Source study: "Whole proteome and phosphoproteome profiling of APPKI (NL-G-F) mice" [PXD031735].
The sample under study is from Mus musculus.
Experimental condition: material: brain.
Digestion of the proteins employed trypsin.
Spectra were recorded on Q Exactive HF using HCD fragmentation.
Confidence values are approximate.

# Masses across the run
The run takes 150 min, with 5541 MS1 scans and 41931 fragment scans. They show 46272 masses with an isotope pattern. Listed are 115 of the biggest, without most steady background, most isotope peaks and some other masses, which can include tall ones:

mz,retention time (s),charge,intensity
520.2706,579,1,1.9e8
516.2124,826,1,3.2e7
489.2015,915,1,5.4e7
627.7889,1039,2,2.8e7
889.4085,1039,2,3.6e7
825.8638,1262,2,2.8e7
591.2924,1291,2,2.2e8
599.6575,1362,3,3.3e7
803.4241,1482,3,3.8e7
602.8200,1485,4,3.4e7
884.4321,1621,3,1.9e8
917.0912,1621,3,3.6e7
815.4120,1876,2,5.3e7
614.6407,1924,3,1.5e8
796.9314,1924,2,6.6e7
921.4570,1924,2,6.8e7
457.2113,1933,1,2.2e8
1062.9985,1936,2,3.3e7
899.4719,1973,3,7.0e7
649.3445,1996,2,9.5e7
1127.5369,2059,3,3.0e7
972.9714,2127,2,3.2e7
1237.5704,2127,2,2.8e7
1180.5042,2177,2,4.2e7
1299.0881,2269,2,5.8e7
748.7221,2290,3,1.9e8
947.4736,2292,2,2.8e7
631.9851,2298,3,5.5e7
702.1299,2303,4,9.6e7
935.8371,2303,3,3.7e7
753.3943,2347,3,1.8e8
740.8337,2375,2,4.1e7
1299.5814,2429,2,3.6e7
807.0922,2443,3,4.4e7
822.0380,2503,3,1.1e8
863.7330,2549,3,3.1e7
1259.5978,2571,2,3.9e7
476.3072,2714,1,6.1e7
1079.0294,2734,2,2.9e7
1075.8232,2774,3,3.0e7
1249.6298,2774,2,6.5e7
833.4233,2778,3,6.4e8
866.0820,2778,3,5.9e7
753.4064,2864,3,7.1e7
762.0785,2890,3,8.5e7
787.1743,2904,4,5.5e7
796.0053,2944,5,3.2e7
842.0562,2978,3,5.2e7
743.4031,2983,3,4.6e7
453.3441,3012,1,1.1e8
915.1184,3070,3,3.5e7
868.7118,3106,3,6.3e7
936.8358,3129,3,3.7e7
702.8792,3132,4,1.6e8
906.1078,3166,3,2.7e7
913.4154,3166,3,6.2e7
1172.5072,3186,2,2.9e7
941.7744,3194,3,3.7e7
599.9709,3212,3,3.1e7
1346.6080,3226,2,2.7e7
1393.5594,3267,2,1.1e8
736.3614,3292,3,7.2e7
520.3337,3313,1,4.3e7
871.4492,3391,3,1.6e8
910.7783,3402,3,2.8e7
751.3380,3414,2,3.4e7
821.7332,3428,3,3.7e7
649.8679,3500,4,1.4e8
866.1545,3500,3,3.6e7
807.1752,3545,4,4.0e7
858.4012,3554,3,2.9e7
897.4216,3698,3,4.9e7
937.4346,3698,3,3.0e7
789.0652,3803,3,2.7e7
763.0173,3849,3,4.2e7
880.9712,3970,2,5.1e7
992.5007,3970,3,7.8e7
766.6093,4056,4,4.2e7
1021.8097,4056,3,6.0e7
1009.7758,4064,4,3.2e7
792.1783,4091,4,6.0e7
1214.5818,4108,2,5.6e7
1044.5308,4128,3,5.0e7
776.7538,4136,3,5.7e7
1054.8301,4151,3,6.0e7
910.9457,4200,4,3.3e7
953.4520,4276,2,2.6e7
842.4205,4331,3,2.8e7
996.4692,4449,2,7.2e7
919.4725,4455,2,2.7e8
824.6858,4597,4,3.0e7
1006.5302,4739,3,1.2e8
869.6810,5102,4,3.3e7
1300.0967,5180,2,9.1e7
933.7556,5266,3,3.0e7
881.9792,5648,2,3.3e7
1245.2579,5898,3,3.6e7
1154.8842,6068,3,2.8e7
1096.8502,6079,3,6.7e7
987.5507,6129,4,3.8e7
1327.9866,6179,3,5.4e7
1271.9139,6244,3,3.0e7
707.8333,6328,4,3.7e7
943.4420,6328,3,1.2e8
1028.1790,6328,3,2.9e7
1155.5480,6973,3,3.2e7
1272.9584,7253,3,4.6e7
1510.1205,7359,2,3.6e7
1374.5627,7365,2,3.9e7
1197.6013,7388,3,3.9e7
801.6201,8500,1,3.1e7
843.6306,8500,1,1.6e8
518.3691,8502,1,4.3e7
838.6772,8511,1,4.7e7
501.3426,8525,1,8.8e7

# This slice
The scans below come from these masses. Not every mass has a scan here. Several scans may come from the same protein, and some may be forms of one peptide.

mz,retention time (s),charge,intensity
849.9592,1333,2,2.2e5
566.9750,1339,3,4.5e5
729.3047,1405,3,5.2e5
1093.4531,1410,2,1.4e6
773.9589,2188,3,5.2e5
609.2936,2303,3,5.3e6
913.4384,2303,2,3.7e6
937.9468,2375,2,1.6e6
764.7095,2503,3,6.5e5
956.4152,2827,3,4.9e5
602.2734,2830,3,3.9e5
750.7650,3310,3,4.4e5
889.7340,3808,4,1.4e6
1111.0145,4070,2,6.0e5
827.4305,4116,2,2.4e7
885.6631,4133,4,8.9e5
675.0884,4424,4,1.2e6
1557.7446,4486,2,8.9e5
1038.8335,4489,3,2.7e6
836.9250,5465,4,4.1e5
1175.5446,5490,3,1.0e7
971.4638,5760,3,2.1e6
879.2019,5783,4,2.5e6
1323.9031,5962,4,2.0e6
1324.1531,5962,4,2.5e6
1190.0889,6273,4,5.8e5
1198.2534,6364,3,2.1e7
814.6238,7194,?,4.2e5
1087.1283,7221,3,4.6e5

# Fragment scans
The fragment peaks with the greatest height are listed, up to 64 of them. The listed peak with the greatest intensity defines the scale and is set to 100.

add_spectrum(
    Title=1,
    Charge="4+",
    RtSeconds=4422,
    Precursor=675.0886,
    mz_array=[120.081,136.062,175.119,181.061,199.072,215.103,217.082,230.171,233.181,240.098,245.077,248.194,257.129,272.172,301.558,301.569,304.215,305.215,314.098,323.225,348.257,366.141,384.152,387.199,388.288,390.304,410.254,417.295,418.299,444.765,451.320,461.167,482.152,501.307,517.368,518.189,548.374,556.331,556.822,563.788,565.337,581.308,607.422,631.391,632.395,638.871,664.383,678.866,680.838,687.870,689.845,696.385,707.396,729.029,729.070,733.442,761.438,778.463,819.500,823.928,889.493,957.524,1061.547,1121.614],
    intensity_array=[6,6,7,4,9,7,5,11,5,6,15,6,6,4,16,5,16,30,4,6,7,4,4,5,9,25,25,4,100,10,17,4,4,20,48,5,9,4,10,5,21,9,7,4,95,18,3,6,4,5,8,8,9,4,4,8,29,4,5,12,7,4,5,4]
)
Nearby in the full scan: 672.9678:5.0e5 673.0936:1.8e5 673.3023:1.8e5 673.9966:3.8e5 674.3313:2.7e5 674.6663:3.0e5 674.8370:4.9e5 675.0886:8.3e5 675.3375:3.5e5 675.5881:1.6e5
Sequences that fit:
1. (+304.21)-IVDEQGDM(+15.99)DFQIS(+79.97)PDRK(+304.21) | 90%
Protein: Ankyrin-2 (Ank2, Q8C8R3)
Ion assignments:
* 120.08 = immonium F
* 215.10 = int VD
* 217.08 = int DE-CO
* 245.08 = int DE
* 304.22 = y2^2
* 305.22 = intact tag
* 390.30 = a1
* 410.25 = y4^2
* 418.30 = b1
* 444.77 = y5-H3PO4^2
* 451.32 = y1
* 501.31 = y6-H3PO4^2
* 517.37 = b2
* 565.34 = y7-H3PO4^2
* 607.42 = y2
* 632.40 = b3
* 638.87 = y8-H3PO4^2
* 696.39 = y9-H3PO4^2
* 733.44 = a4
* 761.44 = b4
* 819.50 = y4
* 889.49 = b5
* 1061.55 = b7

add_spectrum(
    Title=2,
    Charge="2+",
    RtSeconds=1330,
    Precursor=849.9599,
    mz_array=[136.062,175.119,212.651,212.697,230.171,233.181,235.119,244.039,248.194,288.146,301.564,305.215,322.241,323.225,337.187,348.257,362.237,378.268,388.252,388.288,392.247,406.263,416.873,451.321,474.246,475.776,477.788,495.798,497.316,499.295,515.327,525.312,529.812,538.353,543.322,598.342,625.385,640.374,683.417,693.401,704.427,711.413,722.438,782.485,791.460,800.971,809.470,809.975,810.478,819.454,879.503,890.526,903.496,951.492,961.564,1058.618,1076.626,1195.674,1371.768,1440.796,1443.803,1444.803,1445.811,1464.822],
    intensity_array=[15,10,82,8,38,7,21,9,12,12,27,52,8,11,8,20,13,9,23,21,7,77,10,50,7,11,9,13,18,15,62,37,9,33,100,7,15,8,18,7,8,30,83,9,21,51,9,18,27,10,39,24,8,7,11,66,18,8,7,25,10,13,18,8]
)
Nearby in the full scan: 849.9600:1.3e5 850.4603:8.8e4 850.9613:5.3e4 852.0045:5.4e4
Sequences that fit:
1. (+304.21)-THPAVS(+79.97)PSSK(+304.21) | 99%
Protein: Ankyrin-2 (Ank2, Q8C8R3)
Ion assignments:
* 235.12 = int HP
* 305.22 = intact tag
* 378.27 = a1
* 406.26 = b1
* 451.32 = y1
* 515.33 = a2
* 525.31 = b2-H2O
* 529.81 = y8-H3PO4^2
* 538.35 = y2
* 543.32 = b2
* 598.34 = y9-H3PO4^2
* 625.39 = y3
* 640.37 = b3
* 683.42 = a4
* 693.40 = b4-H2O
* 704.43 = y4-H2O
* 711.41 = b4
* 722.44 = y4
* 782.49 = a5
* 791.46 = y5-H3PO4
* 800.97 = prec-H3PO4^2
* 810.48 = b5
* 879.50 = b6-H3PO4
* 890.53 = y6-H3PO4
* 961.56 = y7-H3PO4
* 1058.62 = y8-H3PO4
* 1195.67 = y9-H3PO4

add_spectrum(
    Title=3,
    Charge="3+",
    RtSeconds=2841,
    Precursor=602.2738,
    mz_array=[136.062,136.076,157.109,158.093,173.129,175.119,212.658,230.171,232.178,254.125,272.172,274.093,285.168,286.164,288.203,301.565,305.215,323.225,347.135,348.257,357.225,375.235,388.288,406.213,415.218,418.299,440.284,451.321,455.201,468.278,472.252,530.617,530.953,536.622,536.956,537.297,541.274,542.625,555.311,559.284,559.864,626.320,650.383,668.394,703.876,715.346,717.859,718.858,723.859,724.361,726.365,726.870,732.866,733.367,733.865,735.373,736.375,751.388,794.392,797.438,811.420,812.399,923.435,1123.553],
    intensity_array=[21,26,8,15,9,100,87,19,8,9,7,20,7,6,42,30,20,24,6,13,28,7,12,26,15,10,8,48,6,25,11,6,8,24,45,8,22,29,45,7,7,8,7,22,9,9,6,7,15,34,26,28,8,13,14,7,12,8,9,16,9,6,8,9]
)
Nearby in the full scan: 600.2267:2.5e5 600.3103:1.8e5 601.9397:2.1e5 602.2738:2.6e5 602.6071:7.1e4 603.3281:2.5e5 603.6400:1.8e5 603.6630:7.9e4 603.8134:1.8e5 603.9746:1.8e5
Sequences that fit:
1. (+304.21)-YSLEGGRS(+79.97)DS(+79.97)LR at M+1 | 98%
Protein: Ankyrin-2 (Ank2, Q8C8R3)
Ion assignments:
* 136.08 = immonium Y
* 157.11 = y1-H2O
* 158.09 = y1-NH3
* 175.12 = y1
* 288.20 = y2
* 305.22 = intact tag
* 357.23 = y3-H3PO4
* 440.28 = a1
* 455.20 = y3
* 468.28 = b1
* 472.25 = y4-H3PO4
* 537.30 = b2-H2O
* 555.31 = b2
* 626.32 = b9-H3PO4^2
* 650.38 = b3-H2O
* 668.39 = b3
* 797.44 = b4

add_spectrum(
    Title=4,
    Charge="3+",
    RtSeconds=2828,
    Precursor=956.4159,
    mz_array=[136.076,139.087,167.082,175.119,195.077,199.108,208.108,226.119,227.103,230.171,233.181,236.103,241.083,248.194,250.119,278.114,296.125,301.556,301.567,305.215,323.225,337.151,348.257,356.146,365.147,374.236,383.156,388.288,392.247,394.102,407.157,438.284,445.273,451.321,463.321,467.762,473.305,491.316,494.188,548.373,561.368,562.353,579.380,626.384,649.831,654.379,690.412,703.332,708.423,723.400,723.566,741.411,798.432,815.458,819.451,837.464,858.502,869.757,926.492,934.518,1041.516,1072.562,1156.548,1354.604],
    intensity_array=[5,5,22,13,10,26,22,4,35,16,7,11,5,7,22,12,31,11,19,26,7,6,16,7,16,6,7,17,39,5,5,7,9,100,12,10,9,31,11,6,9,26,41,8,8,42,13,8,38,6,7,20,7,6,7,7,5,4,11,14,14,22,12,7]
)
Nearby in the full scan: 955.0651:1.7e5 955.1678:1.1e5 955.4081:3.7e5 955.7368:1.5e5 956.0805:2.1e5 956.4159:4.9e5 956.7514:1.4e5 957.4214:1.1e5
Sequences that fit:
1. (+304.21)-SVYSGQDDES(+79.97)PESS(+79.97)PEEQK(+304.21) at M+1 | 55%
2. (+304.21)-SVYSGQDDES(+79.97)PES(+79.97)SPEEQK(+304.21) at M+1 | 20%
3. (+304.21)-SVYSGQDDESPES(+79.97)S(+79.97)PEEQK(+304.21) at M+1 | 20%
Protein: Ankyrin-2 (Ank2, Q8C8R3)
Ion assignments, taking the likeliest candidate:
* 136.08 = immonium Y
* 199.11 = int PE-CO
* 227.10 = int PE
* 305.22 = intact tag
* 356.15 = int PEE
* 392.25 = b1
* 394.10 = int ES(+79.97)P
* 451.32 = y1
* 463.32 = a2
* 467.76 = y5^2
* 473.31 = b2-H2O
* 491.32 = b2
* 561.37 = y2-H2O
* 562.35 = y2-NH3
* 579.38 = y2
* 626.38 = a3
* 654.38 = b3
* 690.41 = y3-H2O
* 708.42 = y3
* 723.40 = b4-H2O
* 741.41 = b4
* 798.43 = b5
* 819.45 = y4-H2O
* 837.46 = y4
* 926.49 = b6
* 934.52 = y5
* 1041.52 = b7
* 1156.55 = b8
* 1354.60 = b10-H3PO4

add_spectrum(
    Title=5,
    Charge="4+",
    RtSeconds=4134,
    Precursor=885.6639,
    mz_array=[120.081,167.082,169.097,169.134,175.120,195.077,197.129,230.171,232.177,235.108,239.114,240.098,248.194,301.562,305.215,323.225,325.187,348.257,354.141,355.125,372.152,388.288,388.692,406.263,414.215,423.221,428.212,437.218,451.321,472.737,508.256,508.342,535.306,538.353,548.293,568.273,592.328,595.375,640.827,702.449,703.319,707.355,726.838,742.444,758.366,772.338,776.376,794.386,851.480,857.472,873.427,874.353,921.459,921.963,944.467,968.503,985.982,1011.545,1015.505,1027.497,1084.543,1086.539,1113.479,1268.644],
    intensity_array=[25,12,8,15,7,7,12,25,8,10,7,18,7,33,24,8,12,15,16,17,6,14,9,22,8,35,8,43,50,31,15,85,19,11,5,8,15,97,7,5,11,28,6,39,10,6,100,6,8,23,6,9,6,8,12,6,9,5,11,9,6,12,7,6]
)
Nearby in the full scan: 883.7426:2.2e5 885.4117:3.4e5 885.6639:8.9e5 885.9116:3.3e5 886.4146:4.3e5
Sequences that fit:
1. (+304.21)-TEGDS(+79.97)PAAALS(+79.97)PQM(+15.99)HQEPVQQDFSGK(+304.21) | 90%
Protein: Ankyrin-2 (Ank2, Q8C8R3)
Ion assignments:
* 120.08 = immonium F
* 169.10 = int PA
* 169.13 = int PV-CO
* 197.13 = int PV
* 235.11 = int FS
* 305.22 = intact tag
* 325.19 = int PVQ
* 372.15 = int QQD
* 406.26 = b1
* 451.32 = y1
* 508.34 = y2
* 535.31 = b2
* 548.29 = y7-H2O^2
* 568.27 = int PVQQD
* 592.33 = b3
* 595.38 = y3
* 707.36 = b4
* 742.44 = y4
* 776.38 = b5-H3PO4
* 857.47 = y5
* 873.43 = b6-H3PO4
* 874.35 = b5
* 944.47 = b7-H3PO4
* 968.50 = y6-NH3
* 1015.51 = b8-H3PO4
* 1086.54 = b9-H3PO4
* 1113.48 = b8

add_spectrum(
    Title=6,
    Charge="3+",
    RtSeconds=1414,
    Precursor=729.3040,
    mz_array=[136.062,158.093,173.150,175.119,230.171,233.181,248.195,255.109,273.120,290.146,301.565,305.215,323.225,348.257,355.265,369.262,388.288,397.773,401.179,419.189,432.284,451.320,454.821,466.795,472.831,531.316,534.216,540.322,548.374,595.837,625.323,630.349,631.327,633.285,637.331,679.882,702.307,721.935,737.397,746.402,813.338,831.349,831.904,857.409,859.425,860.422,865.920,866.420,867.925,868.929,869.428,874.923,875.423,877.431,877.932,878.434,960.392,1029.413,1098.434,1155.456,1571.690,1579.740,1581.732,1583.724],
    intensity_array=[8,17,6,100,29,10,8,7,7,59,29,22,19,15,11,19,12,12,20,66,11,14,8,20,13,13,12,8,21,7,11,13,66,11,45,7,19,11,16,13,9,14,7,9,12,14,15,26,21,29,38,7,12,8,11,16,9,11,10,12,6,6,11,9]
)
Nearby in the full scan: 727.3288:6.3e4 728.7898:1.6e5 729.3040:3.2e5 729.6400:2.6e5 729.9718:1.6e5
Sequences that fit:
1. (+304.21)-K(+304.21)GS(+79.97)S(+79.97)EES(+79.97)VDEDR | 99%
Protein: Ankyrin-2 (Ank2, Q8C8R3)
Ion assignments:
* 158.09 = y1-NH3
* 175.12 = y1
* 273.12 = y2-NH3
* 290.15 = y2
* 305.22 = intact tag
* 369.26 = b1^2
* 397.77 = b2^2
* 401.18 = y3-H2O
* 419.19 = y3
* 432.28 = b3-H3PO4^2
* 534.22 = y4
* 633.29 = y5
* 702.31 = y6-H3PO4
* 831.35 = y7-H3PO4
* 960.39 = y8-H3PO4

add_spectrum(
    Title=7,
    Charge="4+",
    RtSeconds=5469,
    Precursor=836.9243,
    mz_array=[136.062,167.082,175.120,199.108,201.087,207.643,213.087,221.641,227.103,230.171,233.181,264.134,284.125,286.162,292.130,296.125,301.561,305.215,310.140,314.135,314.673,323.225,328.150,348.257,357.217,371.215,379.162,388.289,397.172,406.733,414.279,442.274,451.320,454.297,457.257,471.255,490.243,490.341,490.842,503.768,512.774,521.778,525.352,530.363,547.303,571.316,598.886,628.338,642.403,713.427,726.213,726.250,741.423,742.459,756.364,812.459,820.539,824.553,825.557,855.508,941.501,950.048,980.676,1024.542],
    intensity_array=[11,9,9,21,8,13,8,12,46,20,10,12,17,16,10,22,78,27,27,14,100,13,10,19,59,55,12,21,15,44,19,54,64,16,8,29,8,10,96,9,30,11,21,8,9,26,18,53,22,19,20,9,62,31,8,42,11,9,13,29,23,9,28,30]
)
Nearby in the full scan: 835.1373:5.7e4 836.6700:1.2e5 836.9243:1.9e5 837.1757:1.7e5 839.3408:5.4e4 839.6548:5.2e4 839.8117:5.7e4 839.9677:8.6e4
Sequences that fit:
1. (+304.21)-HEGLAET(+79.97)PETSPESLSFS(+79.97)PK(+304.21)K(+304.21) at M+1 | 55%
2. (+304.21)-HEGLAETPETS(+79.97)PESLSFS(+79.97)PK(+304.21)K(+304.21) at M+1 | 35%
Protein: Ankyrin-2 (Ank2, Q8C8R3)
Ion assignments, taking the likeliest candidate:
* 199.11 = int PE-CO
* 201.09 = int AE
* 221.64 = b1^2
* 227.10 = int PE
* 286.16 = b2^2
* 296.13 = int SPE-H2O
* 305.22 = intact tag
* 310.14 = int PET-H2O
* 314.14 = int SPE
* 314.67 = b3^2
* 328.15 = int PET
* 371.22 = b4^2
* 406.73 = b5^2
* 414.28 = a1
* 442.27 = b1
* 451.32 = y1
* 471.26 = b6^2
* 490.84 = y3^2
* 512.77 = b7-H3PO4^2
* 525.35 = y4-H3PO4^2
* 530.36 = int PK(+304.21)
* 571.32 = b2
* 598.89 = y5-H3PO4^2
* 628.34 = b3
* 642.40 = y6-H3PO4^2
* 713.43 = a4
* 741.42 = b4
* 742.46 = y8-H3PO4^2
* 812.46 = b5
* 855.51 = y10-H3PO4^2
* 941.50 = b6
* 980.68 = y3
* 1024.54 = b7-H3PO4

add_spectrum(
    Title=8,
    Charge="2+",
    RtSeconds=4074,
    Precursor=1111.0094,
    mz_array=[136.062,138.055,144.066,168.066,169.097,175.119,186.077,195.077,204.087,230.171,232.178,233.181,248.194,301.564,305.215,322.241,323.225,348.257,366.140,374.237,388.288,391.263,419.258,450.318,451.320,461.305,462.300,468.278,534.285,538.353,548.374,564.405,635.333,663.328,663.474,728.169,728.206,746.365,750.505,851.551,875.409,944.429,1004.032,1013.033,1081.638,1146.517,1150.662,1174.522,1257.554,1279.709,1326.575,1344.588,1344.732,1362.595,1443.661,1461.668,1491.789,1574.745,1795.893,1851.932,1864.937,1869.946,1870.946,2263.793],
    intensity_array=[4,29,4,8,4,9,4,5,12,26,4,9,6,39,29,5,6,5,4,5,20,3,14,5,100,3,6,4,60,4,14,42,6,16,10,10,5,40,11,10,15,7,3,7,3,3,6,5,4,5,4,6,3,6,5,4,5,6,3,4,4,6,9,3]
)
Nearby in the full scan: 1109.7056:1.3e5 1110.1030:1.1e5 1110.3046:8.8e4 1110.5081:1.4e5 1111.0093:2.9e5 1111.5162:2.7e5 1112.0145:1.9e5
Sequences that fit:
1. (+304.21)-NDET(+79.97)ES(+79.97)TETSVLK(+304.21) | 90%
2. (+304.21)-NDET(+79.97)EST(+79.97)ETSVLK(+304.21) | 10%
Protein: Ankyrin-2 (Ank2, Q8C8R3)
Ion assignments, taking the likeliest candidate:
* 305.22 = intact tag
* 391.26 = a1
* 419.26 = b1
* 451.32 = y1
* 534.29 = b2
* 564.41 = y2
* 635.33 = a3
* 663.33 = b3
* 663.47 = y3
* 746.37 = b4-H3PO4
* 750.51 = y4
* 851.55 = y5
* 875.41 = b5-H3PO4
* 1081.64 = y7
* 1150.66 = y8-H3PO4
* 1279.71 = y9-H3PO4

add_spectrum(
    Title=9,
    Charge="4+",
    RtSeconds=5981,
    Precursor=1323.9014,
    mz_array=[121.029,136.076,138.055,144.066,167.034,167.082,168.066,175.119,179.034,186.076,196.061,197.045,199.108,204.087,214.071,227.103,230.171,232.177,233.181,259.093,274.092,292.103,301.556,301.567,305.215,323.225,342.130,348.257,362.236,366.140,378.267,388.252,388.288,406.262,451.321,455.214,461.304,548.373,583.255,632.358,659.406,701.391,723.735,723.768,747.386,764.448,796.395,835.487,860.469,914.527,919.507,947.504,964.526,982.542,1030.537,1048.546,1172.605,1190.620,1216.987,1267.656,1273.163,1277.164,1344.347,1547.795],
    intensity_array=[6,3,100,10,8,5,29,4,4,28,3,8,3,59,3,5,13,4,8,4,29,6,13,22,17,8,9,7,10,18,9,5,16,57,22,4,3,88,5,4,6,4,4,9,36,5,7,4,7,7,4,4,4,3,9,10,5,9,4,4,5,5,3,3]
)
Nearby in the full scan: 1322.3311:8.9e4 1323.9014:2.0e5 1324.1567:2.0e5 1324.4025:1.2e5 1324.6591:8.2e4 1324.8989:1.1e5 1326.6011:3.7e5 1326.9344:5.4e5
Sequences that fit:
1. [+304.2071]-TPEDISTPPEGTK[+304.2071]PC[+58.0055]LQT[+79.9663]PVTSERGS[+79.9663]PIVQEPEEASEPK[+304.2071] at M+1 | 30%
2. [+304.2071]-TPEDISTPPEGTK[+304.2071]PC[+58.0055]LQTPVTS[+79.9663]ERGS[+79.9663]PIVQEPEEASEPK[+304.2071] at M+1 | 10%
3. [+304.2071]-TPEDISTPPEGT[+79.9663]K[+304.2071]PC[+58.0055]LQTPVTSERGS[+79.9663]PIVQEPEEASEPK[+304.2071] at M+1 | 5%
4. [+304.2071]-TPEDISTPPEGTK[+304.2071]PC[+58.0055]LQT[+79.9663]PVTS[+79.9663]ERGSPIVQEPEEASEPK[+304.2071] at M+1 | 5%
Protein: Ankyrin-2 (Ank2, Q8C8R3), if the peptide is right
Ion assignments, taking the likeliest candidate:
* 305.22 = intact tag
* 342.13 = int PED
* 378.27 = a1
* 406.26 = b1
* 451.32 = y1
* 455.21 = int PEDI
* 548.37 = y2
* 632.36 = b3
* 659.41 = y3-H2O
* 747.39 = b4
* 764.45 = y4
* 835.49 = y5
* 860.47 = b5
* 914.53 = int PPEGTK[+304.2071]
* 919.51 = a6
* 947.50 = b6
* 964.53 = y6
* 1030.54 = b7-H2O
* 1048.55 = b7
* 1172.61 = y8-H2O
* 1190.62 = y8

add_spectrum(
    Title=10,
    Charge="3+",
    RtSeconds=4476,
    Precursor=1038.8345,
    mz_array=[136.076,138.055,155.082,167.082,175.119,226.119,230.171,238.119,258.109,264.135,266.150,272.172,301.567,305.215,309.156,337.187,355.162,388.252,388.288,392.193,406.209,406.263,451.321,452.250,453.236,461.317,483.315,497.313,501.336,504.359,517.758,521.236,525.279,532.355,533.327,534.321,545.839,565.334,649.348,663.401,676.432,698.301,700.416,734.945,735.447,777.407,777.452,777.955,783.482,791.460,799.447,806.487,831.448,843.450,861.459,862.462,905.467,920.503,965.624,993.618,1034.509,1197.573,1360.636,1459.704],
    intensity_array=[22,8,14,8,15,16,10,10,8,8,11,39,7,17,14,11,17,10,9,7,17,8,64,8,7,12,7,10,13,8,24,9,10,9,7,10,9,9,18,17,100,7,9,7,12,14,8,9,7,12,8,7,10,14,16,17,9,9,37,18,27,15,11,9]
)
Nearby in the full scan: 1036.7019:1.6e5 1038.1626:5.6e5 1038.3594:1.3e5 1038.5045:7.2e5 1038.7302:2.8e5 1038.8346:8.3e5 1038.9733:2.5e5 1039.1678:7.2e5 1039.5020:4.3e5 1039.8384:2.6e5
Sequences that fit:
1. (+304.21)-TQDQQEYYVTT(+79.97)PGAEVEDPQK(+304.21) | 85%
2. (+304.21)-TQDQQEYYVT(+79.97)TPGAEVEDPQK(+304.21) | 15%
Protein: Ankyrin-2 (Ank2, Q8C8R3)
Ion assignments, taking the likeliest candidate:
* 136.08 = immonium Y
* 226.12 = int PGA
* 258.11 = int GAE
* 305.22 = intact tag
* 355.16 = int PGAE
* 406.26 = b1
* 451.32 = y1
* 534.32 = b2
* 649.35 = b3
* 676.43 = y3
* 777.41 = b4
* 791.46 = y4
* 905.47 = b5
* 920.50 = y5
* 1034.51 = b6
* 1197.57 = b7
* 1360.64 = b8
* 1459.70 = b9

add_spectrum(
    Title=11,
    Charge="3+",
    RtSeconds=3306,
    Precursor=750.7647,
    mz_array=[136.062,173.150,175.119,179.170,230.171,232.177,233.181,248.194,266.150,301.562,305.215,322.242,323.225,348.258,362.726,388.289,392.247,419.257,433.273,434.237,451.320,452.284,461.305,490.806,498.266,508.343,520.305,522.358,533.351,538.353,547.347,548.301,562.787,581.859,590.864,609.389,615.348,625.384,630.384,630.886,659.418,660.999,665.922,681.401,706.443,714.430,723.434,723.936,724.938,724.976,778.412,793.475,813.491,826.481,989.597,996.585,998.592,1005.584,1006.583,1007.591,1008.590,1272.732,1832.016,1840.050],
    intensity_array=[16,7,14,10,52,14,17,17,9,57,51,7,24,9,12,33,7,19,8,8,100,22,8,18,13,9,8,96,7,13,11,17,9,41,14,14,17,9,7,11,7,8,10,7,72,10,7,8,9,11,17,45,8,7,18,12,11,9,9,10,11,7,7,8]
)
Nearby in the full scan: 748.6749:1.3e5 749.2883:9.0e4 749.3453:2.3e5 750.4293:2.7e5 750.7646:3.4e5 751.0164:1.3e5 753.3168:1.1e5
Sequences that fit:
1. (+304.21)-NEK(+304.21)LS(+79.97)PVSPSAK(+304.21) at M+1 | 99%
Protein: Ankyrin-2 (Ank2, Q8C8R3)
Ion assignments:
* 305.22 = intact tag
* 419.26 = b1
* 451.32 = y1
* 490.81 = b3^2
* 520.31 = a2
* 522.36 = y2
* 547.35 = b4^2
* 548.30 = b2
* 581.86 = b5-H3PO4^2
* 609.39 = y3
* 630.38 = b6-H3PO4^2
* 630.89 = b6-H3PO4^2 isotope
* 706.44 = y4
* 723.43 = b8-H3PO4^2
* 723.94 = b8-H3PO4^2 isotope
* 793.48 = y5
* 989.60 = y7

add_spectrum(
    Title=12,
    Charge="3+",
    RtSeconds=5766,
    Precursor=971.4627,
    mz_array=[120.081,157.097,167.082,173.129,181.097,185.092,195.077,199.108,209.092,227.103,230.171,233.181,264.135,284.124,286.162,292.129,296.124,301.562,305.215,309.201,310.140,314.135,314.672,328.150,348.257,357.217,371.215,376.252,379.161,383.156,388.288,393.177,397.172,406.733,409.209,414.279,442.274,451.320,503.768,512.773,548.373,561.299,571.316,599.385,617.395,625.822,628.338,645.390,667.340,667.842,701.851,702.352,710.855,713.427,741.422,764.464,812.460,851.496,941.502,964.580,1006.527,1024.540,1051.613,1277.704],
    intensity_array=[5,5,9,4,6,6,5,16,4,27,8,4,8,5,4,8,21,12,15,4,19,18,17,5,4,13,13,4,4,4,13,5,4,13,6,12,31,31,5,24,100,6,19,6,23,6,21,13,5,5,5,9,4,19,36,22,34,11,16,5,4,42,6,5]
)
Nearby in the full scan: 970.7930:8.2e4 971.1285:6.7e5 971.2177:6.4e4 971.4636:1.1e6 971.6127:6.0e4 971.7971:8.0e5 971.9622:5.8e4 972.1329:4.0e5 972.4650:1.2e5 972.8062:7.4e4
Sequences that fit:
1. (+304.21)-HEGLAET(+79.97)PETSPESLSFS(+79.97)PK(+304.21) at M+1 | 99%
Protein: Ankyrin-2 (Ank2, Q8C8R3)
Ion assignments:
* 120.08 = immonium F
* 157.10 = int SP-CO
* 167.08 = int SP-H2O
* 185.09 = int SP
* 199.11 = int PE-CO
* 209.09 = int PE-H2O
* 227.10 = int PE
* 286.16 = b2^2
* 296.12 = int SPE-H2O
* 305.22 = intact tag
* 309.20 = y3-H3PO4^2
* 310.14 = int PET-H2O
* 314.14 = int SPE
* 314.67 = b3^2
* 328.15 = int PET
* 371.22 = b4^2
* 406.73 = b5^2
* 414.28 = a1
* 442.27 = b1
* 451.32 = y1
* 512.77 = b7-H3PO4^2
* 548.37 = y2
* 561.30 = b8-H3PO4^2
* 571.32 = b2
* 617.40 = y3-H3PO4
* 625.82 = b9-H3PO4^2
* 628.34 = b3
* 713.43 = a4
* 741.42 = b4
* 764.46 = y4-H3PO4
* 812.46 = b5
* 851.50 = y5-H3PO4
* 941.50 = b6
* 964.58 = y6-H3PO4
* 1024.54 = b7-H3PO4
* 1051.61 = y7-H3PO4
* 1277.70 = y9-H3PO4

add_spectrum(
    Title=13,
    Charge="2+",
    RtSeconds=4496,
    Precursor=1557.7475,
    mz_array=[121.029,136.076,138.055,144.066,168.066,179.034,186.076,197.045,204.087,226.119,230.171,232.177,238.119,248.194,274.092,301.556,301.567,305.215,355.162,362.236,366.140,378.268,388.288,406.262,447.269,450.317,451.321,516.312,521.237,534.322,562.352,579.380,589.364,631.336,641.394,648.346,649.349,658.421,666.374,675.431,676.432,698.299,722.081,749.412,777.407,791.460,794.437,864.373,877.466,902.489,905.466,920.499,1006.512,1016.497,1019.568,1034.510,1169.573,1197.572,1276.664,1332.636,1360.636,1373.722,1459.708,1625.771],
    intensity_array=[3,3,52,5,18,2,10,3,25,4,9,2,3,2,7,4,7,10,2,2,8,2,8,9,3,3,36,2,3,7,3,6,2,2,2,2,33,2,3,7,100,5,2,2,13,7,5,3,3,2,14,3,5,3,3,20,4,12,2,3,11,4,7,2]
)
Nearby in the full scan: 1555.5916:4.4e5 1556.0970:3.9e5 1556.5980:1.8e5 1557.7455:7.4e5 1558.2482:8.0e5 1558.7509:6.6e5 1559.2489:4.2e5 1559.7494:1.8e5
The same neutral mass as scan 10, in a different charge state and at about the same time. Shared peaks include that scan's b6, b7, b8, b9, y1, y3, y4 and y5.
Sequences that fit:
1. (+304.21)-TQDQQEYYVTT(+79.97)PGAEVEDPQK(+304.21) | 70%
2. (+304.21)-TQDQQEYYVT(+79.97)TPGAEVEDPQK(+304.21) | 25%
Protein: Ankyrin-2 (Ank2, Q8C8R3)
Ion assignments, taking the likeliest candidate:
* 136.08 = immonium Y
* 226.12 = int PQ
* 305.22 = intact tag
* 355.16 = int PGAE
* 378.27 = a1
* 406.26 = b1
* 451.32 = y1
* 516.31 = b2-H2O
* 534.32 = b2
* 562.35 = y2-NH3
* 579.38 = y2
* 631.34 = b3-H2O
* 649.35 = b3
* 658.42 = y3-H2O
* 676.43 = y3
* 749.41 = a4
* 777.41 = b4
* 791.46 = y4
* 877.47 = a5
* 902.49 = y5-H2O
* 905.47 = b5
* 920.50 = y5
* 1006.51 = a6
* 1016.50 = b6-H2O
* 1019.57 = y6
* 1034.51 = b6
* 1169.57 = a7
* 1197.57 = b7
* 1276.66 = y9
* 1332.64 = a8
* 1360.64 = b8
* 1373.72 = y10
* 1459.71 = b9

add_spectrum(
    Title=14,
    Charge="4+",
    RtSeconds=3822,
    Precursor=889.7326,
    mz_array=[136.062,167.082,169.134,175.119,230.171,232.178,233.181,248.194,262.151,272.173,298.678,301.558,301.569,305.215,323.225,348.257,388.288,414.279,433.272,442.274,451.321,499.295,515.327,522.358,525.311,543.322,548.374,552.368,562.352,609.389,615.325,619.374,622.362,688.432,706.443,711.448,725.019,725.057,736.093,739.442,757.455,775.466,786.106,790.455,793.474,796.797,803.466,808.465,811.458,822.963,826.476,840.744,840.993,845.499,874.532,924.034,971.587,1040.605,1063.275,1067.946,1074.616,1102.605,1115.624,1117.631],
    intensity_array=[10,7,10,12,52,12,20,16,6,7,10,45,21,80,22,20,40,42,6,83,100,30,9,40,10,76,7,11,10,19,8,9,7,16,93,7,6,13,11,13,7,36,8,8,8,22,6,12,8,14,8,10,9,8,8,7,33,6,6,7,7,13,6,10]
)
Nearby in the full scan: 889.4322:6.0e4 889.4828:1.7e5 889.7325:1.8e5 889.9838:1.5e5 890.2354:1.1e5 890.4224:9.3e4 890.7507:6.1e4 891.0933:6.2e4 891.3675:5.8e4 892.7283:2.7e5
Sequences that fit:
1. (+304.21)-HTPVSPSSK(+304.21)NEK(+304.21)LS(+79.97)PVS(+79.97)PSAK(+304.21) at M+2 | 55%
2. (+304.21)-HTPVSPS(+79.97)SK(+304.21)NEK(+304.21)LSPVS(+79.97)PSAK(+304.21) at M+2 | 15%
3. (+304.21)-HTPVSPSS(+79.97)K(+304.21)NEK(+304.21)LSPVS(+79.97)PSAK(+304.21) at M+2 | 10%
Protein: Ankyrin-2 (Ank2, Q8C8R3)
Ion assignments, taking the likeliest candidate:
* 305.22 = intact tag
* 414.28 = a1
* 442.27 = b1
* 451.32 = y1
* 515.33 = a2
* 522.36 = y2
* 525.31 = b2-H2O
* 543.32 = b2
* 562.35 = int EK(+304.21)
* 609.39 = y3
* 622.36 = b3-H2O
* 688.43 = y4-H2O
* 706.44 = y4
* 711.45 = a4
* 739.44 = b4
* 775.47 = y5-H3PO4
* 808.47 = b5-H2O
* 826.48 = b5
* 874.53 = y6-H3PO4
* 971.59 = y7-H3PO4

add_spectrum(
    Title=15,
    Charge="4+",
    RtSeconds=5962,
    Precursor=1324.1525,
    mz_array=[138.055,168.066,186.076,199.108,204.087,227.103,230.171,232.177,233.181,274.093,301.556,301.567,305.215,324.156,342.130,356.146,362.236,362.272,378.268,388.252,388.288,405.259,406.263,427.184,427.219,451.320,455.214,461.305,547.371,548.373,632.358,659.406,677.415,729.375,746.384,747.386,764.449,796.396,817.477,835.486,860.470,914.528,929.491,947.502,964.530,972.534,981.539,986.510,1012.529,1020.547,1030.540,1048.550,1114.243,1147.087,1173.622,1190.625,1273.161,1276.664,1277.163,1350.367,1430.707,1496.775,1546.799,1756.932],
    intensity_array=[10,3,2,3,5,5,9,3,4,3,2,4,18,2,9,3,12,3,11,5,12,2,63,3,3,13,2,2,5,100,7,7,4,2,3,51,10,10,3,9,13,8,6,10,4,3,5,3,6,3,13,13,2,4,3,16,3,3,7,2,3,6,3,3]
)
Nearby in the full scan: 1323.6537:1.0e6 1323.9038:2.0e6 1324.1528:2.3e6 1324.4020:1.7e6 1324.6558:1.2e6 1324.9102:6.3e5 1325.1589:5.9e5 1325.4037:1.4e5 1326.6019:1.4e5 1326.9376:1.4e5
Sequences that fit:
1. [+304.2071]-TPEDISTPPEGTK[+304.2071]PC[+58.0055]LQT[+79.9663]PVTSERGS[+79.9663]PIVQEPEEASEPK[+304.2071] at M+2 | 45%
2. [+304.2071]-TPEDISTPPEGTK[+304.2071]PC[+58.0055]LQT[+79.9663]PVTS[+79.9663]ERGSPIVQEPEEASEPK[+304.2071] at M+2 | 10%
3. [+304.2071]-TPEDISTPPEGTK[+304.2071]PC[+58.0055]LQT[+79.9663]PVT[+79.9663]SERGSPIVQEPEEASEPK[+304.2071] at M+2 | 10%
4. [+304.2071]-TPEDISTPPEGT[+79.9663]K[+304.2071]PC[+58.0055]LQTPVTSERGS[+79.9663]PIVQEPEEASEPK[+304.2071] at M+2 | 5%
Protein: Ankyrin-2 (Ank2, Q8C8R3), if the peptide is right
Ion assignments, taking the likeliest candidate:
* 199.11 = int TP
* 227.10 = int PE
* 305.22 = intact tag
* 324.16 = int PPE
* 342.13 = int PED
* 356.15 = int EPE
* 378.27 = a1
* 406.26 = b1
* 427.18 = int PEEA
* 451.32 = y1
* 455.21 = int PEDI
* 548.37 = y2
* 632.36 = b3
* 659.41 = y3-H2O
* 677.42 = y3
* 729.38 = b4-H2O
* 747.39 = b4
* 764.45 = y4
* 817.48 = y5-H2O
* 835.49 = y5
* 860.47 = b5
* 914.53 = int PPEGTK[+304.2071]
* 929.49 = b6-H2O
* 947.50 = b6
* 964.53 = y6
* 972.53 = b13-H2O^2
* 981.54 = b13^2
* 1030.54 = b7-H2O
* 1048.55 = b7
* 1190.63 = y8
* 1276.66 = y21-H3PO4^2
* 1277.16 = y21-H3PO4^2 isotope
* 1430.71 = y10-NH3
* 1546.80 = y11
* 1756.93 = y13

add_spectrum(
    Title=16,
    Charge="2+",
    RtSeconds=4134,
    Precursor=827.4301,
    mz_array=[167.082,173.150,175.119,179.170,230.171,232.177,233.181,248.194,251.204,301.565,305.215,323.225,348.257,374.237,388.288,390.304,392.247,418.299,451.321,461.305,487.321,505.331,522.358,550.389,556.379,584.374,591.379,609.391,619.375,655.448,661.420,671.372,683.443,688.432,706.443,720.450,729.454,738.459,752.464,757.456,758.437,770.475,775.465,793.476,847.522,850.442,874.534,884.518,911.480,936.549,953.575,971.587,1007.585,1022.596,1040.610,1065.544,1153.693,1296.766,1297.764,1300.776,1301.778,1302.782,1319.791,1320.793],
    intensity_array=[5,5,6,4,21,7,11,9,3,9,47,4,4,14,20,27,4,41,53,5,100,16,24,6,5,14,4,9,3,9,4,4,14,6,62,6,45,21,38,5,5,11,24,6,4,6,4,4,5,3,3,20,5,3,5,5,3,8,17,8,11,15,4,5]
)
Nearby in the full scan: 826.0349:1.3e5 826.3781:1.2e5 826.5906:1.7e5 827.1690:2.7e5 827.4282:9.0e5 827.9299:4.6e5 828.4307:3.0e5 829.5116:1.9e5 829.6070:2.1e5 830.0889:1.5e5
Sequences that fit:
1. (+304.21)-LS(+79.97)PVS(+79.97)PSAK(+304.21) | 99%
Protein: Ankyrin-2 (Ank2, Q8C8R3)
Ion assignments:
* 305.22 = intact tag
* 390.30 = a1
* 418.30 = b1
* 451.32 = y1
* 487.32 = b2-H3PO4
* 505.33 = y2-NH3
* 522.36 = y2
* 584.37 = b3-H3PO4
* 591.38 = y3-H2O
* 609.39 = y3
* 683.44 = b4-H3PO4
* 688.43 = y4-H2O
* 706.44 = y4
* 775.47 = y5-H3PO4
* 850.44 = b5-H3PO4
* 874.53 = y6-H3PO4
* 971.59 = y7-H3PO4

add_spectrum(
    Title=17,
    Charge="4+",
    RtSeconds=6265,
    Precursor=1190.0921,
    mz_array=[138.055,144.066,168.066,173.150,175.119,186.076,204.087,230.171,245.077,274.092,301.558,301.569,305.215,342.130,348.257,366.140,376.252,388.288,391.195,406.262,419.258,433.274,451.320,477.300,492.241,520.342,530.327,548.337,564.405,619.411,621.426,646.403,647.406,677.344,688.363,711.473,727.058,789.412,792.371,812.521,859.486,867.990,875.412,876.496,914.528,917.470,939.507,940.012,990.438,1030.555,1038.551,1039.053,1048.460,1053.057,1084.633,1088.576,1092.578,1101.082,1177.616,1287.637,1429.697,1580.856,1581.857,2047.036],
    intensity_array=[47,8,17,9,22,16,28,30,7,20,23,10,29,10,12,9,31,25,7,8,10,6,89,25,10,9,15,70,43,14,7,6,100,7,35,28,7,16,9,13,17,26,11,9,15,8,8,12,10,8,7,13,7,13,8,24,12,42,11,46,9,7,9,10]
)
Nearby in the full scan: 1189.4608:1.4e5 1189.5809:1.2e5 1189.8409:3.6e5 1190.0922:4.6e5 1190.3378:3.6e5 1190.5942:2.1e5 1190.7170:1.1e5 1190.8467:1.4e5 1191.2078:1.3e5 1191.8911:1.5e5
Sequences that fit:
1. [+304.2071]-ATAVPDS[+79.9663]LC[+58.0055]K[+304.2071]TPEDIST[+79.9663]PPEGTK[+304.2071]PC[+58.0055]LQTPVTSER | 40%
2. [+304.2071]-ATAVPDS[+79.9663]LC[+58.0055]K[+304.2071]TPEDIS[+79.9663]TPPEGTK[+304.2071]PC[+58.0055]LQTPVTSER | 15%
3. [+304.2071]-ATAVPDSLC[+58.0055]K[+304.2071]T[+79.9663]PEDIST[+79.9663]PPEGTK[+304.2071]PC[+58.0055]LQTPVTSER | 15%
4. [+304.2071]-ATAVPDS[+79.9663]LC[+58.0055]K[+304.2071]T[+79.9663]PEDISTPPEGTK[+304.2071]PC[+58.0055]LQTPVTSER | 10%
Protein: Ankyrin-2 (Ank2, Q8C8R3), if the peptide is right
Ion assignments, taking the likeliest candidate:
* 175.12 = y1
* 305.22 = intact tag
* 342.13 = int PED
* 348.26 = a1
* 376.25 = b1
* 391.20 = y3
* 477.30 = b2
* 492.24 = y4
* 520.34 = a3
* 530.33 = b3-H2O
* 548.34 = b3
* 619.41 = a4
* 647.41 = b4
* 688.36 = y6
* 789.41 = y7
* 859.49 = b6
* 914.53 = int PPEGTK[+304.2071]
* 917.47 = y8
* 1030.56 = y9
* 1039.05 = b14-H3PO4^2
* 1053.06 = y16^2
* 1092.58 = y17-H2O^2

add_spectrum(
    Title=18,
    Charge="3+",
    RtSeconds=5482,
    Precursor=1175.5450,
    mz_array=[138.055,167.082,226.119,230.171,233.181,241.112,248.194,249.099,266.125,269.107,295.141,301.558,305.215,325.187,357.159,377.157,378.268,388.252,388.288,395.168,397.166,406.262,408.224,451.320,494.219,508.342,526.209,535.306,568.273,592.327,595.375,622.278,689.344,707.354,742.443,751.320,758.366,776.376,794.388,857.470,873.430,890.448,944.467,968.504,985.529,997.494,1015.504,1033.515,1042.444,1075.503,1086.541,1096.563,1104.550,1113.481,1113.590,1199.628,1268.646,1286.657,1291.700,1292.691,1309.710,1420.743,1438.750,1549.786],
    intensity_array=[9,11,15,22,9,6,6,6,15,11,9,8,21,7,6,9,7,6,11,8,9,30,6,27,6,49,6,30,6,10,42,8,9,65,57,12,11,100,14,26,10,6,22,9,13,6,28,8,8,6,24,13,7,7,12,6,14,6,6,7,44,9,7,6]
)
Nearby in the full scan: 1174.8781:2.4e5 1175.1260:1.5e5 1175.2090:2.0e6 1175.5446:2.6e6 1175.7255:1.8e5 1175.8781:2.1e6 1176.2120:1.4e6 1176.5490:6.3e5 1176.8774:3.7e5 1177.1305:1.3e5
Sequences that fit:
1. (+304.21)-TEGDS(+79.97)PAAALS(+79.97)PQMHQEPVQQDFSGK(+304.21) at M+1 | 98%
Protein: Ankyrin-2 (Ank2, Q8C8R3)
Ion assignments:
* 226.12 = int PQ
* 241.11 = int MH-CO
* 266.13 = int HQ
* 269.11 = int MH
* 305.22 = intact tag
* 325.19 = int PVQ
* 357.16 = int PQM
* 377.16 = int HQE-H2O
* 378.27 = a1
* 395.17 = int HQE
* 397.17 = int QMH
* 406.26 = b1
* 451.32 = y1
* 494.22 = int PQMH
* 508.34 = y2
* 526.21 = int MHQE
* 535.31 = b2
* 568.27 = int PVQQD
* 592.33 = b3
* 595.38 = y3
* 622.28 = int PQMHQ
* 689.34 = b4-H2O
* 707.35 = b4
* 742.44 = y4
* 751.32 = int PQMHQE
* 776.38 = b5-H3PO4
* 857.47 = y5
* 873.43 = b6-H3PO4
* 944.47 = b7-H3PO4
* 968.50 = y6-NH3
* 985.53 = y6
* 1015.50 = b8-H3PO4
* 1042.44 = b7
* 1086.54 = b9-H3PO4
* 1096.56 = y7-NH3
* 1113.48 = b8
* 1113.59 = y7
* 1199.63 = b10-H3PO4
* 1291.70 = y9-H2O
* 1292.69 = y9-NH3
* 1309.71 = y9
* 1420.74 = y10-H2O
* 1438.75 = y10
* 1549.79 = y11-NH3

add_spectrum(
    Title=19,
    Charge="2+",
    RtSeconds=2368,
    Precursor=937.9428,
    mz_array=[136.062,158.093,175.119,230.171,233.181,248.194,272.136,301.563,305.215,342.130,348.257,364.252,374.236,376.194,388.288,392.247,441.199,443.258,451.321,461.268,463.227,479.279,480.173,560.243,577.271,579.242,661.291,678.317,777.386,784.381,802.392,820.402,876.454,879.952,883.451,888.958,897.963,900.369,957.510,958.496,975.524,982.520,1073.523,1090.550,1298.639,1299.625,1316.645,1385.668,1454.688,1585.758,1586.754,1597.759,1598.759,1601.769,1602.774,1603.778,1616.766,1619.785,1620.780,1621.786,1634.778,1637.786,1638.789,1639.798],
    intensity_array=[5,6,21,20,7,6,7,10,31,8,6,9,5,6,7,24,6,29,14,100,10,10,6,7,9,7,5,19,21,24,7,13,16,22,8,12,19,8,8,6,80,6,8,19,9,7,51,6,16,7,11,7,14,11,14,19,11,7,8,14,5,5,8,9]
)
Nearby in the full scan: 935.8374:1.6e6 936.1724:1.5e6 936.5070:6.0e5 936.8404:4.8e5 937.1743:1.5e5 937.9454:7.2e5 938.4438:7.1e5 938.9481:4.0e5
Sequences that fit:
1. (+304.21)-SS(+79.97)PEDVVVTNSSNR | 99%
Protein: Ankyrin-2 (Ank2, Q8C8R3)
Ion assignments:
* 158.09 = y1-NH3
* 175.12 = y1
* 272.14 = y2-NH3
* 305.22 = intact tag
* 342.13 = int PED
* 364.25 = a1
* 376.19 = y3
* 392.25 = b1
* 441.20 = int PEDV
* 461.27 = b2-H3PO4
* 463.23 = y4
* 560.24 = y5-NH3
* 577.27 = y5
* 661.29 = y6-NH3
* 678.32 = y6
* 777.39 = y7
* 802.39 = b5-H3PO4
* 876.45 = y8
* 888.96 = prec-H3PO4^2
* 900.37 = b5
* 957.51 = y9-H2O
* 958.50 = y9-NH3
* 975.52 = y9
* 1073.52 = y10-NH3
* 1090.55 = y10
* 1299.63 = y12-NH3
* 1316.65 = y12
* 1385.67 = y13-H3PO4

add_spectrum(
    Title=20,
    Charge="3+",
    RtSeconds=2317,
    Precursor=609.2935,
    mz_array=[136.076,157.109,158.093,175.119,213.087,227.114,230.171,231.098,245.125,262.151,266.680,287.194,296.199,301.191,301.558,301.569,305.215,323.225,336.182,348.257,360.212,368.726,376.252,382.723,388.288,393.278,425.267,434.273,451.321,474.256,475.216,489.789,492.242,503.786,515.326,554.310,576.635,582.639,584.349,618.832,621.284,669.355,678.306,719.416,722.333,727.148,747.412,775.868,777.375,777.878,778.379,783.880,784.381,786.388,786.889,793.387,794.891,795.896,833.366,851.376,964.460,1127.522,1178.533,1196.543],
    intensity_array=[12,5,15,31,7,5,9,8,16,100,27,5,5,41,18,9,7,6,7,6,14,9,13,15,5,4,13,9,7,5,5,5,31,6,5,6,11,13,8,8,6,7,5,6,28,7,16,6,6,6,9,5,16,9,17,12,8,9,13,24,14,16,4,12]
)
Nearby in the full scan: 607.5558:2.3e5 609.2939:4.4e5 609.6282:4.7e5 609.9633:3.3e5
Sequences that fit:
1. (+304.21)-ARS(+79.97)YIETETESR | 99%
Protein: Ankyrin-2 (Ank2, Q8C8R3)
Ion assignments:
* 136.08 = immonium Y
* 157.11 = y1-H2O
* 158.09 = y1-NH3
* 175.12 = y1
* 213.09 = int ET-H2O
* 231.10 = int ET
* 245.13 = y2-NH3
* 262.15 = y2
* 266.68 = b2^2
* 301.19 = b3-H3PO4^2
* 305.22 = intact tag
* 348.26 = a1
* 376.25 = b1
* 382.72 = b4-H3PO4^2
* 475.22 = y4-NH3
* 492.24 = y4
* 503.79 = b6-H3PO4^2
* 515.33 = b2-NH3
* 554.31 = b7-H3PO4^2
* 576.64 = prec-H3PO4^3
* 618.83 = b8-H3PO4^2
* 621.28 = y5
* 669.36 = b9-H3PO4^2
* 722.33 = y6
* 833.37 = y7-H2O
* 851.38 = y7
* 964.46 = y8
* 1127.52 = y9
* 1196.54 = y10-H3PO4

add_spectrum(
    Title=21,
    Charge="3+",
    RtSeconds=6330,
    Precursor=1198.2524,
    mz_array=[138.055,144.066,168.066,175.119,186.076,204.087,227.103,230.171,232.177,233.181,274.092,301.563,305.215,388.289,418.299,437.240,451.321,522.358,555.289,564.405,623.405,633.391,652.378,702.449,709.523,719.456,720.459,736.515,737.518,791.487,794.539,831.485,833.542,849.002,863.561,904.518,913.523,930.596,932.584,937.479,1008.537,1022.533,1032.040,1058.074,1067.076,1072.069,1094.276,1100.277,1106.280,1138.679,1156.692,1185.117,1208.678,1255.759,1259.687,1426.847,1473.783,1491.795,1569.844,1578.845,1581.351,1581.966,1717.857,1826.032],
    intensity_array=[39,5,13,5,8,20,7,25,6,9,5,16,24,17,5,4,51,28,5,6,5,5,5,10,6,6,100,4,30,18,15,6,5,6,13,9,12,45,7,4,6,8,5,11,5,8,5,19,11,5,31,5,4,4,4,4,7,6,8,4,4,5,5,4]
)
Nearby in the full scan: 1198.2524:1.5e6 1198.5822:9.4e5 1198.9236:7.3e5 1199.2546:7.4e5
Sequences that fit:
1. (+304.21)-K(+304.21)GS(+79.97)S(+79.97)EES(+79.97)VDEDRGLVPEPLPTAK(+304.21) | 80%
Protein: Ankyrin-2 (Ank2, Q8C8R3), if the peptide is right
Ion assignments:
* 227.10 = int PE
* 305.22 = intact tag
* 437.24 = int PEPL
* 451.32 = y1
* 522.36 = y2
* 623.41 = y3
* 702.45 = y4-H2O
* 709.52 = a1
* 720.46 = y4
* 737.52 = b1
* 791.49 = y12^2
* 794.54 = b2
* 833.54 = y5
* 849.00 = y13^2
* 863.56 = b3-H3PO4
* 904.52 = y14-H2O^2
* 913.52 = y14^2
* 930.60 = y6
* 1138.68 = y8-H2O
* 1156.69 = y8
* 1255.76 = y9
* 1581.97 = y12
* 1826.03 = y14

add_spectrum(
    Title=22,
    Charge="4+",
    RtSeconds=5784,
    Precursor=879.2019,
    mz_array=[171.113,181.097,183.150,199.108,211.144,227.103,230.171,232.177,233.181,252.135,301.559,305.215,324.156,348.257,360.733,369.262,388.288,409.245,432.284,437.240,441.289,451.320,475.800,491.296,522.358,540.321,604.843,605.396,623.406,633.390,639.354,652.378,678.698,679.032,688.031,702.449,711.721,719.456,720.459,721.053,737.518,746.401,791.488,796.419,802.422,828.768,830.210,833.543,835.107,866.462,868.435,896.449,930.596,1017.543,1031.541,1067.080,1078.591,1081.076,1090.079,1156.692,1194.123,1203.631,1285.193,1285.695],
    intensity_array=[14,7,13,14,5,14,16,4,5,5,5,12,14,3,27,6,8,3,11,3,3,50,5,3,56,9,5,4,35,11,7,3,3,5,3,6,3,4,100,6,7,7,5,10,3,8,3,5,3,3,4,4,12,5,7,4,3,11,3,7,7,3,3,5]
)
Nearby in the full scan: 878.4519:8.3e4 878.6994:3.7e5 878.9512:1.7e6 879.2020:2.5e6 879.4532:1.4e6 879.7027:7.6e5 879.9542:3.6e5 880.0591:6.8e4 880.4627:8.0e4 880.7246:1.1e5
Sequences that fit:
1. (+304.21)-K(+304.21)GS(+79.97)SEES(+79.97)VDEDRGLVPEPLPTAK(+304.21) at M+1 | 70%
2. (+304.21)-K(+304.21)GSS(+79.97)EES(+79.97)VDEDRGLVPEPLPTAK(+304.21) at M+1 | 30%
Protein: Ankyrin-2 (Ank2, Q8C8R3)
Ion assignments, taking the likeliest candidate:
* 171.11 = int GL
* 181.10 = int PT-H2O
* 183.15 = int PL-CO
* 199.11 = int PT
* 211.14 = int PL
* 227.10 = int PE
* 305.22 = intact tag
* 324.16 = int PEP
* 360.73 = y4^2
* 369.26 = b1^2
* 409.25 = int PLPT
* 432.28 = b3-H3PO4^2
* 437.24 = int PEPL
* 451.32 = y1
* 475.80 = b4-H3PO4^2
* 522.36 = y2
* 540.32 = b5-H3PO4^2
* 604.84 = b6-H3PO4^2
* 605.40 = y3-H2O
* 623.41 = y3
* 702.45 = y4-H2O
* 720.46 = y4
* 737.52 = b1
* 791.49 = y12^2
* 833.54 = y5
* 930.60 = y6
* 1031.54 = b4-NH3
* 1156.69 = y8

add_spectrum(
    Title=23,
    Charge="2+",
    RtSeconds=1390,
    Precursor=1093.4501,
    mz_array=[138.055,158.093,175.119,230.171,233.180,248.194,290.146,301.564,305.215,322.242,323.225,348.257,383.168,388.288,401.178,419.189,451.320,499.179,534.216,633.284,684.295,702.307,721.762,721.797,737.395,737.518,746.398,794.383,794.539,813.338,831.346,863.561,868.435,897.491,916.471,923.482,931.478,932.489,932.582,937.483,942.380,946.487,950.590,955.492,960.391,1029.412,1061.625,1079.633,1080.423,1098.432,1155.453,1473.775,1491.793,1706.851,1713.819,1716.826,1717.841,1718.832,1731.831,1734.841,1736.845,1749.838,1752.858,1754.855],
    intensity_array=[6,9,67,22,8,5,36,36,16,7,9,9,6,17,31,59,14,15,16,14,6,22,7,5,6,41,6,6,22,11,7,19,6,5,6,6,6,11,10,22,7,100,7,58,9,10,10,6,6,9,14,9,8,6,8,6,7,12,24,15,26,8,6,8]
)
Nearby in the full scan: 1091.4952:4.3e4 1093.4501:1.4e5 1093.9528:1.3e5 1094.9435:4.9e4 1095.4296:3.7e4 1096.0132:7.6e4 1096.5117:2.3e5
Same neutral mass as scan 6, at another charge and at about the same time. Shared peaks include scan 6's y1, y2, y3, y4 and y5.
Sequences that fit:
1. (+304.21)-K(+304.21)GS(+79.97)S(+79.97)EES(+79.97)VDEDR | 98%
Protein: Ankyrin-2 (Ank2, Q8C8R3)
Ion assignments:
* 158.09 = y1-NH3
* 175.12 = y1
* 290.15 = y2
* 305.22 = intact tag
* 401.18 = y3-H2O
* 419.19 = y3
* 534.22 = y4
* 633.28 = y5
* 702.31 = y6-H3PO4
* 737.52 = b1
* 794.54 = b2
* 831.35 = y7-H3PO4
* 863.56 = b3-H3PO4
* 960.39 = y8-H3PO4

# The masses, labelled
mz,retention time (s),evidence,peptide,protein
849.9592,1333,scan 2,(+304.21)-THPAVS(+79.97)PSSK(+304.21),Ank2
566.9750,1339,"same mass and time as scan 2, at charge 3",(+304.21)-THPAVS(+79.97)PSSK(+304.21),Ank2
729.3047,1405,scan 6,(+304.21)-K(+304.21)GS(+79.97)S(+79.97)EES(+79.97)VDEDR,Ank2
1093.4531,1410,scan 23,(+304.21)-K(+304.21)GS(+79.97)S(+79.97)EES(+79.97)VDEDR,Ank2
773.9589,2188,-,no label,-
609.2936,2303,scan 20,(+304.21)-ARS(+79.97)YIETETESR,Ank2
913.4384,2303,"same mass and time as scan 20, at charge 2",(+304.21)-ARS(+79.97)YIETETESR,Ank2
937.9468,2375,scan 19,(+304.21)-SS(+79.97)PEDVVVTNSSNR,Ank2
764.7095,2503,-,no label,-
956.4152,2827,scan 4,(+304.21)-SVYSGQDDES(+79.97)PESS(+79.97)PEEQK(+304.21) at M+1 (site uncertain),Ank2
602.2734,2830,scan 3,(+304.21)-YSLEGGRS(+79.97)DS(+79.97)LR at M+1,Ank2
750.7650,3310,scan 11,(+304.21)-NEK(+304.21)LS(+79.97)PVSPSAK(+304.21) at M+1,Ank2
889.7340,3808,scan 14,(+304.21)-HTPVSPSSK(+304.21)NEK(+304.21)LS(+79.97)PVS(+79.97)PSAK(+304.21) at M+2 (site uncertain),Ank2
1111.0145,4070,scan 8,(+304.21)-NDET(+79.97)ES(+79.97)TETSVLK(+304.21) (site uncertain),Ank2
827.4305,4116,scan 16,(+304.21)-LS(+79.97)PVS(+79.97)PSAK(+304.21),Ank2
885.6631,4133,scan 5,(+304.21)-TEGDS(+79.97)PAAALS(+79.97)PQM(+15.99)HQEPVQQDFSGK(+304.21),Ank2
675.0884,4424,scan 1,(+304.21)-IVDEQGDM(+15.99)DFQIS(+79.97)PDRK(+304.21),Ank2
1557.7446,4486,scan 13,(+304.21)-TQDQQEYYVTT(+79.97)PGAEVEDPQK(+304.21) (site uncertain),Ank2
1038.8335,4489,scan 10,(+304.21)-TQDQQEYYVTT(+79.97)PGAEVEDPQK(+304.21) (site uncertain),Ank2
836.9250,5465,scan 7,(+304.21)-HEGLAET(+79.97)PETSPESLSFS(+79.97)PK(+304.21)K(+304.21) at M+1 (site uncertain),Ank2
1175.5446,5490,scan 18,(+304.21)-TEGDS(+79.97)PAAALS(+79.97)PQMHQEPVQQDFSGK(+304.21) at M+1,Ank2
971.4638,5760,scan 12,(+304.21)-HEGLAET(+79.97)PETSPESLSFS(+79.97)PK(+304.21) at M+1,Ank2
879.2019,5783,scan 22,(+304.21)-K(+304.21)GS(+79.97)SEES(+79.97)VDEDRGLVPEPLPTAK(+304.21) at M+1 (site uncertain),Ank2
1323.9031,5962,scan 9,[+304.2071]-TPEDISTPPEGTK[+304.2071]PC[+58.0055]LQT[+79.9663]PVTSERGS[+79.9663]PIVQEPEEASEPK[+304.2071] at M+1 (only a guess),"Ank2, if the peptide is right"
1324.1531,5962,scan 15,[+304.2071]-TPEDISTPPEGTK[+304.2071]PC[+58.0055]LQT[+79.9663]PVTSERGS[+79.9663]PIVQEPEEASEPK[+304.2071] at M+2 (only a guess),"Ank2, if the peptide is right"
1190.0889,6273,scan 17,[+304.2071]-ATAVPDS[+79.9663]LC[+58.0055]K[+304.2071]TPEDIST[+79.9663]PPEGTK[+304.2071]PC[+58.0055]LQTPVTSER (only a guess),"Ank2, if the peptide is right"
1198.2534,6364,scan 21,(+304.21)-K(+304.21)GS(+79.97)S(+79.97)EES(+79.97)VDEDRGLVPEPLPTAK(+304.21) (uncertain),"Ank2, if the peptide is right"
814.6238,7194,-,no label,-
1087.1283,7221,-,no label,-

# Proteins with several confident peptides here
- Scans 1, 2, 3, 4, 5, 6, 7, 8, 10, 11, 12, 13, 14, 16, 18, 19, 20, 22 and 23: 16 peptides of Ankyrin-2 (Ank2, Q8C8R3). These scans cover residues 889-900, 1443-1455, 1697-1719, 1772-1781, 1803-1823, 2078-2094, 2196-2216, 2923-2936, 3217-3235, 3360-3371 and 3682-3728 of its 3898 residues. Scans 9, 15, 17 and 21 may belong here too.